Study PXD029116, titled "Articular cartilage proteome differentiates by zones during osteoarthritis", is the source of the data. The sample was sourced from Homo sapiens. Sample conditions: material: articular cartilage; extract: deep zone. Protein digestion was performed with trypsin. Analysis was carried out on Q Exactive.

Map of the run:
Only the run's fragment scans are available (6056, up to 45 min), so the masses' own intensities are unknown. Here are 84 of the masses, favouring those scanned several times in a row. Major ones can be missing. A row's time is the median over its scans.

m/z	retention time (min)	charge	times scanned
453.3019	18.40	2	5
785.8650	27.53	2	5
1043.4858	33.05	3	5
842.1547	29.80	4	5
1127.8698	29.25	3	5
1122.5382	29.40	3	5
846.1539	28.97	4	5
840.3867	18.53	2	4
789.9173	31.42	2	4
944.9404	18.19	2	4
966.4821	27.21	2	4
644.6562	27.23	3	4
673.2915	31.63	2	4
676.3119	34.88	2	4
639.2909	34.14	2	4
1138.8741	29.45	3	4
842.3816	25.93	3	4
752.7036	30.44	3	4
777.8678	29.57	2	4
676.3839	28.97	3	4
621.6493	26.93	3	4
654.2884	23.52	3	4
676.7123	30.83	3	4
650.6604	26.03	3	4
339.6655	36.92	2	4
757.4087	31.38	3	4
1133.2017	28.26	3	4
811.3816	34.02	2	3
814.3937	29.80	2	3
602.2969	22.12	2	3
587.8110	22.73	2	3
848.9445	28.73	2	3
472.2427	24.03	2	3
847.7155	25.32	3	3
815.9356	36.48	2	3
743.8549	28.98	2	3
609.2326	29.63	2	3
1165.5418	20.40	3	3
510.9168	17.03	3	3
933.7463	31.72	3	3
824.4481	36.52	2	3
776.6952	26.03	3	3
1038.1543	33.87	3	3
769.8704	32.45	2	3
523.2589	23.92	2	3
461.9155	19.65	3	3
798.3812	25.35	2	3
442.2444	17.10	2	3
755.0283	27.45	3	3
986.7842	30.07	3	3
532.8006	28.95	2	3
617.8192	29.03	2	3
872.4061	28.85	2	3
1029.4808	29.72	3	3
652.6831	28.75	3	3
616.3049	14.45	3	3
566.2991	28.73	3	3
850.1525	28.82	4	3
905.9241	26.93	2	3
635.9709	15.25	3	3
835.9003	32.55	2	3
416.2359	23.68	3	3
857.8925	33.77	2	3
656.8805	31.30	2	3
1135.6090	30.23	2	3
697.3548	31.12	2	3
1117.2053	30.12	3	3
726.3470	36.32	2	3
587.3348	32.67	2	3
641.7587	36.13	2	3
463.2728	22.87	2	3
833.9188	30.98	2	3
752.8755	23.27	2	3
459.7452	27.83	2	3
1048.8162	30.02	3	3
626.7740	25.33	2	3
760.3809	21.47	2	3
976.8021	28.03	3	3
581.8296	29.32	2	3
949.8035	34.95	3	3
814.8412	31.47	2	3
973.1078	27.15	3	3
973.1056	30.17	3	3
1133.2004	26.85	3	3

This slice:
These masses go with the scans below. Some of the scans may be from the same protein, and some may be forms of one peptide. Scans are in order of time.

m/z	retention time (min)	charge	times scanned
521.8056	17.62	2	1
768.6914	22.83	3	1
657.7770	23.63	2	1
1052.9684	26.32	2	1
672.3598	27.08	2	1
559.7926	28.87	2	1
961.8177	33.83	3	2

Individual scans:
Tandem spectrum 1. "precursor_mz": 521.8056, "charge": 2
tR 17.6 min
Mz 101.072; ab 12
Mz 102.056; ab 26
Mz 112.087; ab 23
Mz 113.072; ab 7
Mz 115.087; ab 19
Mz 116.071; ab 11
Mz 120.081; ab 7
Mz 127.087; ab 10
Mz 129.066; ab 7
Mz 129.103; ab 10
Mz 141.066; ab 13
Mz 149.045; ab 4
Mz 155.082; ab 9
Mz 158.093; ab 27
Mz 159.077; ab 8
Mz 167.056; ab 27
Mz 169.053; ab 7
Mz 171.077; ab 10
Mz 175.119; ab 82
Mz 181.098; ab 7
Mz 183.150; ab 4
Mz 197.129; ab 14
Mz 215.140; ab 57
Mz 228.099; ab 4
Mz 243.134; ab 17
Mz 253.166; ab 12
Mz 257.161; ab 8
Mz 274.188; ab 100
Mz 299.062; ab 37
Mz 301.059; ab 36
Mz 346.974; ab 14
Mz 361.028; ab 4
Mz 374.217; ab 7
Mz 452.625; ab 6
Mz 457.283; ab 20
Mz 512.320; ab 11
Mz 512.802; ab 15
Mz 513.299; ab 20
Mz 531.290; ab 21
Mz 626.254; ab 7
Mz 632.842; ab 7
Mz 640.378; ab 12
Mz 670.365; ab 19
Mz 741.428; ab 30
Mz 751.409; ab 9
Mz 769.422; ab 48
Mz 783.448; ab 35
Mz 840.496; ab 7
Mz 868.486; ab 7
Best hit: ELLRQQ[Deamidated]VR (prob. 95%)
Source protein: Cartilage oligomeric matrix protein (COMP, P49747)
Identified fragments:
y1 175.119
y2 274.188
y4 531.290
y7++ 457.283
b2 243.134
b4 512.320
b5 640.378
b6 769.422
b7 868.486
y1-NH3 158.093
y2-NH3 257.161
y5-NH3 670.365
y6-NH3 783.448
b6-H2O 751.409
a1 102.056
a2 215.140
a6 741.428
a7 840.496
prec-H2O++ 512.802
immonium Q 101.072
immonium R-NH3 112.087

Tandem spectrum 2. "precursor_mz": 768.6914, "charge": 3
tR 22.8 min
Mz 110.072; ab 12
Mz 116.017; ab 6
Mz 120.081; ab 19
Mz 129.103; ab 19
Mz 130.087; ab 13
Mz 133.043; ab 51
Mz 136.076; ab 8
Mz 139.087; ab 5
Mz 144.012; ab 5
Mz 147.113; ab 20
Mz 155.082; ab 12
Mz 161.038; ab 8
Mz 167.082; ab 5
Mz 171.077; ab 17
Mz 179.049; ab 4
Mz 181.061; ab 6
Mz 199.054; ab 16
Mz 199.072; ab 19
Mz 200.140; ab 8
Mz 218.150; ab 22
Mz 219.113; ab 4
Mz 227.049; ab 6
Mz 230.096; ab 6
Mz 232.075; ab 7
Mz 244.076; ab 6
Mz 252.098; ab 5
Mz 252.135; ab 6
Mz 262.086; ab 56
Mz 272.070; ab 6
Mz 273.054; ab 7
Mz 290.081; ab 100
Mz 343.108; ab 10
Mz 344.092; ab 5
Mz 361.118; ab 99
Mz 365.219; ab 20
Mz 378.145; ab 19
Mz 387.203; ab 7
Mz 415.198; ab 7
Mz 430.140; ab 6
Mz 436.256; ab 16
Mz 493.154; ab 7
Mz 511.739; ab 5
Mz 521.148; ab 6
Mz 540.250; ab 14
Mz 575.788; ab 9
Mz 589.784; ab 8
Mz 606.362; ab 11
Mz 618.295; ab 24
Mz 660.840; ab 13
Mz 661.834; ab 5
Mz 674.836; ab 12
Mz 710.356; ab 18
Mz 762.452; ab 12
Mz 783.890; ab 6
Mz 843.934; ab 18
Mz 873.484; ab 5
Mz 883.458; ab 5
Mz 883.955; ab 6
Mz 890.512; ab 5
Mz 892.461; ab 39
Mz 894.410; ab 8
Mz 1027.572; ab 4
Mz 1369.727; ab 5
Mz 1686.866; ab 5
Best hit: C[Carbamidomethyl]EAC[Carbamidomethyl]PPGYSGPTHQGVGLAFAK (prob. 99%)
Source protein: Cartilage oligomeric matrix protein (COMP, P49747)
Identified fragments:
y1 147.113
y2 218.150
y3 365.219
y4 436.256
y6 606.362
y8 762.452
y9 890.512
y10 1027.572
y14 1369.727
y17 1686.866
y17++ 843.934
y18++ 892.461
b2 290.081
b3 361.118
b4 521.148
y1-H2O 129.103
y1-NH3 130.087
y2-H2O 200.140
y9-NH3 873.484
y18-H2O++ 883.458
y18-NH3++ 883.955
b2-H2O 272.070
b3-H2O 343.108
a1 133.043
a2 262.086
a4 493.154
internal-PG 155.082
internal-AF 219.113
internal-AC[Carbamidomethyl] 232.075
internal-PPG 252.135
internal-PPGY 415.198
immonium H 110.072
immonium F 120.081
immonium Y 136.076

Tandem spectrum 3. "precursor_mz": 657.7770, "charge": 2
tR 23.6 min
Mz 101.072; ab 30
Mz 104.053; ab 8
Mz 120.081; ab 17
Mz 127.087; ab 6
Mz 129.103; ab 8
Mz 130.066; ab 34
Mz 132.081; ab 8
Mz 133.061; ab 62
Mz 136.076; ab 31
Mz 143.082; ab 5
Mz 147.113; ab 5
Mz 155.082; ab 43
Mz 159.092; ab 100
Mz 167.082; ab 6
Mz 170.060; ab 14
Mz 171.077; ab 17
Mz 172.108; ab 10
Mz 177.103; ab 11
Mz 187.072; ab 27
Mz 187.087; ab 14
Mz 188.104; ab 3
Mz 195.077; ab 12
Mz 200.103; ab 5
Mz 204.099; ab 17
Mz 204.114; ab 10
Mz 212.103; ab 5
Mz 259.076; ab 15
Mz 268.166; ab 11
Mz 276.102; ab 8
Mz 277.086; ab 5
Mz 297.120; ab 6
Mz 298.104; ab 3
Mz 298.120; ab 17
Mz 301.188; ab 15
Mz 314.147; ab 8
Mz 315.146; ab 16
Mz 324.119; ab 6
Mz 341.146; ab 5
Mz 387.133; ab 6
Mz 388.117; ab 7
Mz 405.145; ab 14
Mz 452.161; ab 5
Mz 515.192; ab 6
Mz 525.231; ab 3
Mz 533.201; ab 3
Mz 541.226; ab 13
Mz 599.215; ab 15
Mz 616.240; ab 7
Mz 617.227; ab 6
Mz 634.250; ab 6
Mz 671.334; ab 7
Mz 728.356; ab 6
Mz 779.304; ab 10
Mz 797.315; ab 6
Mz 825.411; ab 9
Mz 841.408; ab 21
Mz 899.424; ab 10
Best hit: QM[Oxidation]EQTYWQAN (prob. 99%)
Source protein: Cartilage oligomeric matrix protein (COMP, P49747)
Identified fragments:
y1 133.061
y2 204.099
b2 276.102
b3 405.145
b4 533.201
b5 634.250
b6 797.315
y2-NH3 187.072
y3-H2O 314.147
b2-CH4SO 212.103
b2-NH3 259.076
b3-CH4SO 341.146
b3-H2O 387.133
b3-NH3 388.117
b4-H2O 515.192
b5-H2O 616.240
b5-NH3 617.227
b6-H2O 779.304
a1 101.072
internal-QA-CO 172.108
internal-QA 200.103
internal-M[Oxidation]E 277.086
internal-WQ 315.146
immonium M 104.053
immonium Y 136.076
immonium W 159.092

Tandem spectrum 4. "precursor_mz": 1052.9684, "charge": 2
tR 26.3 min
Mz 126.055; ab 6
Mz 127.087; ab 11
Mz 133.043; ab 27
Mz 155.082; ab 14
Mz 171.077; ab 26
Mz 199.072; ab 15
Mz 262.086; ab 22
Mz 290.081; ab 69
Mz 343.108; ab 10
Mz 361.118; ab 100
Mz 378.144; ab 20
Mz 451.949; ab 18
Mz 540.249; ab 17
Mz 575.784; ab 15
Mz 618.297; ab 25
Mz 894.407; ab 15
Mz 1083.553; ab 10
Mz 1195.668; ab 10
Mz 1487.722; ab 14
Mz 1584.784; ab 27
Compared with scan 2, the neutral mass is about 199.13 Da lighter. The peaks in common include scan 2's b2 and b3. Moved by the same mass: scan 2's y17 to 1487.722 (y15 here).
Best hit: C[Carbamidomethyl]EAC[Carbamidomethyl]PPGYSGPTHQGVGLAF (prob. 90%)
Source protein: Cartilage oligomeric matrix protein (COMP, P49747)
Identified fragments:
y11 1083.553
y15 1487.722
y16 1584.784
b2 290.081
b3 361.118
b3-H2O 343.108
a1 133.043
a2 262.086
internal-PG-CO 127.087
internal-PG 155.082

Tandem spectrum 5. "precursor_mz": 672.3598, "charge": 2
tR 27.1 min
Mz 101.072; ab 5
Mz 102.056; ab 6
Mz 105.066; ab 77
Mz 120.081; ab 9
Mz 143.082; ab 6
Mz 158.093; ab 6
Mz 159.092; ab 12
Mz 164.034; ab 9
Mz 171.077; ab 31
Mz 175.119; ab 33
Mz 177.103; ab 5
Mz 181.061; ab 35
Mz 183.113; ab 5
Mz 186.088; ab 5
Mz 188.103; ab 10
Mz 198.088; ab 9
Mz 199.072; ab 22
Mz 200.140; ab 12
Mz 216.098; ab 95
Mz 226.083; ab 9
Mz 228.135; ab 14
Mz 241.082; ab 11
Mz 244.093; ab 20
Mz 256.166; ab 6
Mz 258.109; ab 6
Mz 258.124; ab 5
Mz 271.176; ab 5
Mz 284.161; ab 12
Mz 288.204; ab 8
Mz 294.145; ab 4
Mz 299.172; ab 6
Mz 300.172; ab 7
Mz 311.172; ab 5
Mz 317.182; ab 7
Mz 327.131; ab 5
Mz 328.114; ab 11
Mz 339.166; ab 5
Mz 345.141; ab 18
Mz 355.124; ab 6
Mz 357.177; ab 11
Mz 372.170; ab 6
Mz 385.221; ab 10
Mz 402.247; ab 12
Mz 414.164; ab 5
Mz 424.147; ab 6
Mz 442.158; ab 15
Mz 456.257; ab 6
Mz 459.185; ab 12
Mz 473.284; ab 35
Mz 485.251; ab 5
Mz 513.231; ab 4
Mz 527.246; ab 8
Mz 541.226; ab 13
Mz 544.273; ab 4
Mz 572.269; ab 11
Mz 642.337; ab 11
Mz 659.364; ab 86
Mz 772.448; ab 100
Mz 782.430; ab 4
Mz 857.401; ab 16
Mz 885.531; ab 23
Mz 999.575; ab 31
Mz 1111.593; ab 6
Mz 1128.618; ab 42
Best hit: SQENIIWANLR (prob. 99%)
Source protein: Cartilage oligomeric matrix protein (COMP, P49747)
Identified fragments:
y1 175.119
y2 288.204
y3 402.247
y4 473.284
y5 659.364
y6 772.448
y7 885.531
y8 999.575
y9 1128.618
b2 216.098
b3 345.141
b4 459.185
b5 572.269
y1-NH3 158.093
y2-NH3 271.176
y3-NH3 385.221
y4-NH3 456.257
y5-NH3 642.337
y9-NH3 1111.593
b2-H2O 198.088
b2-NH3 199.072
b3-H2O 327.131
b3-NH3 328.114
b4-NH3 442.158
a2 188.103
a5 544.273
internal-AN 186.088
internal-NI-CO 200.140
internal-EN-H2O 226.083
internal-NI 228.135
internal-EN 244.093
internal-QE 258.109
internal-WA 258.124
internal-ANL 299.172
internal-IW 300.172
internal-ENI-H2O 339.166
internal-ENI 357.177
internal-WAN 372.170
internal-IWAN 485.251
immonium Q 101.072
immonium E 102.056
immonium W 159.092

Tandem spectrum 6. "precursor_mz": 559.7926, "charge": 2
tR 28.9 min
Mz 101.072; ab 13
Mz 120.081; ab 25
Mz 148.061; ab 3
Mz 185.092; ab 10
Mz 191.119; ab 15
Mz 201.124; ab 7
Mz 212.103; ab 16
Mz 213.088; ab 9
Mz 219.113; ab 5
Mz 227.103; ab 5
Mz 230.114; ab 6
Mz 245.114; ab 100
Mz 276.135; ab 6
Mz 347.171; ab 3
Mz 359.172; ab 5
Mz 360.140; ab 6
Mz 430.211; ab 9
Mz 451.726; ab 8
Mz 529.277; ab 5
Best hit: AFQTVVLDPE (prob. 99%)
Source protein: Cartilage oligomeric matrix protein (COMP, P49747)
Identified fragments:
y1 148.061
y2 245.114
y3 360.140
b2 219.113
b3 347.171
y2-H2O 227.103
b4-H2O 430.211
b5-H2O 529.277
a2 191.119
internal-DP-CO 185.092
internal-TV 201.124
internal-QT-H2O 212.103
internal-DP 213.088
internal-QT 230.114
internal-FQ 276.135
immonium Q 101.072
immonium F 120.081

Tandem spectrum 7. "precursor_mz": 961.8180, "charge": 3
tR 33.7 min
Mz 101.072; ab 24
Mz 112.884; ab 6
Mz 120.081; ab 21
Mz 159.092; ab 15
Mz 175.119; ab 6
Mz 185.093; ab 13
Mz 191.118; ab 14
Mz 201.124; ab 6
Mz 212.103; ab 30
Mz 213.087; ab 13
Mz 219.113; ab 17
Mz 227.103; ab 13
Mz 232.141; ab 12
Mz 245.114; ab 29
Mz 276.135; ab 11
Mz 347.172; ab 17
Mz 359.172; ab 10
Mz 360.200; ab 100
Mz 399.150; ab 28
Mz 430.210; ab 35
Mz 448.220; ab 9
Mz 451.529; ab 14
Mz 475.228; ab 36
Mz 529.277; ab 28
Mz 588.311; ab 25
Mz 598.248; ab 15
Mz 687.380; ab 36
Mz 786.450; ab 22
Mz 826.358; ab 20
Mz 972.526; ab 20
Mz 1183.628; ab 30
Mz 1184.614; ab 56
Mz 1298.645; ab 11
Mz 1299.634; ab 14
Best hit: AFQTVVLDPEGDAQIDPN[Deamidated]WVVLN[Deamidated]QGR (prob. 55%); or AFQTVVLDPEGDAQIDPNWVVLN[Deamidated]QGR picked at isotope +1 (prob. 40%)
Source protein: Cartilage oligomeric matrix protein (COMP, P49747)
Identified fragments (top candidate):
y1 175.119
y2 232.141
y3 360.200
y4 475.228
y5 588.311
y6 687.380
y7 786.450
y8 972.526
y10 1184.614
y11 1299.634
b2 219.113
b3 347.172
b4 448.220
b4-H2O 430.210
b5-H2O 529.277
a2 191.118
internal-DP-CO 185.093
internal-TV 201.124
internal-DP 213.087
internal-PE 227.103
internal-FQ 276.135
internal-DPEG 399.150
internal-PEGDAQ 598.248
immonium Q 101.072
immonium F 120.081
immonium W 159.092

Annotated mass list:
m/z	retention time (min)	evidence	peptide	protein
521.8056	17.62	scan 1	ELLRQQ[Deamidated]VR	COMP
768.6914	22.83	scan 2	C[Carbamidomethyl]EAC[Carbamidomethyl]PPGYSGPTHQGVGLAFAK	COMP
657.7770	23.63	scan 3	QM[Oxidation]EQTYWQAN	COMP
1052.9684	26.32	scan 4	C[Carbamidomethyl]EAC[Carbamidomethyl]PPGYSGPTHQGVGLAF	COMP
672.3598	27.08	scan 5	SQENIIWANLR	COMP
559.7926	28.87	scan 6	AFQTVVLDPE	COMP
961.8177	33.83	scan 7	AFQTVVLDPEGDAQIDPN[Deamidated]WVVLN[Deamidated]QGR (uncertain)	COMP

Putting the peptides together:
- Scans 1, 2, 3, 4, 5, 6 and 7: 7 peptides of Cartilage oligomeric matrix protein (COMP, P49747). These scans cover residues 50-57, 151-172, 533-558, 616-625 and 728-738 of its 757 residues.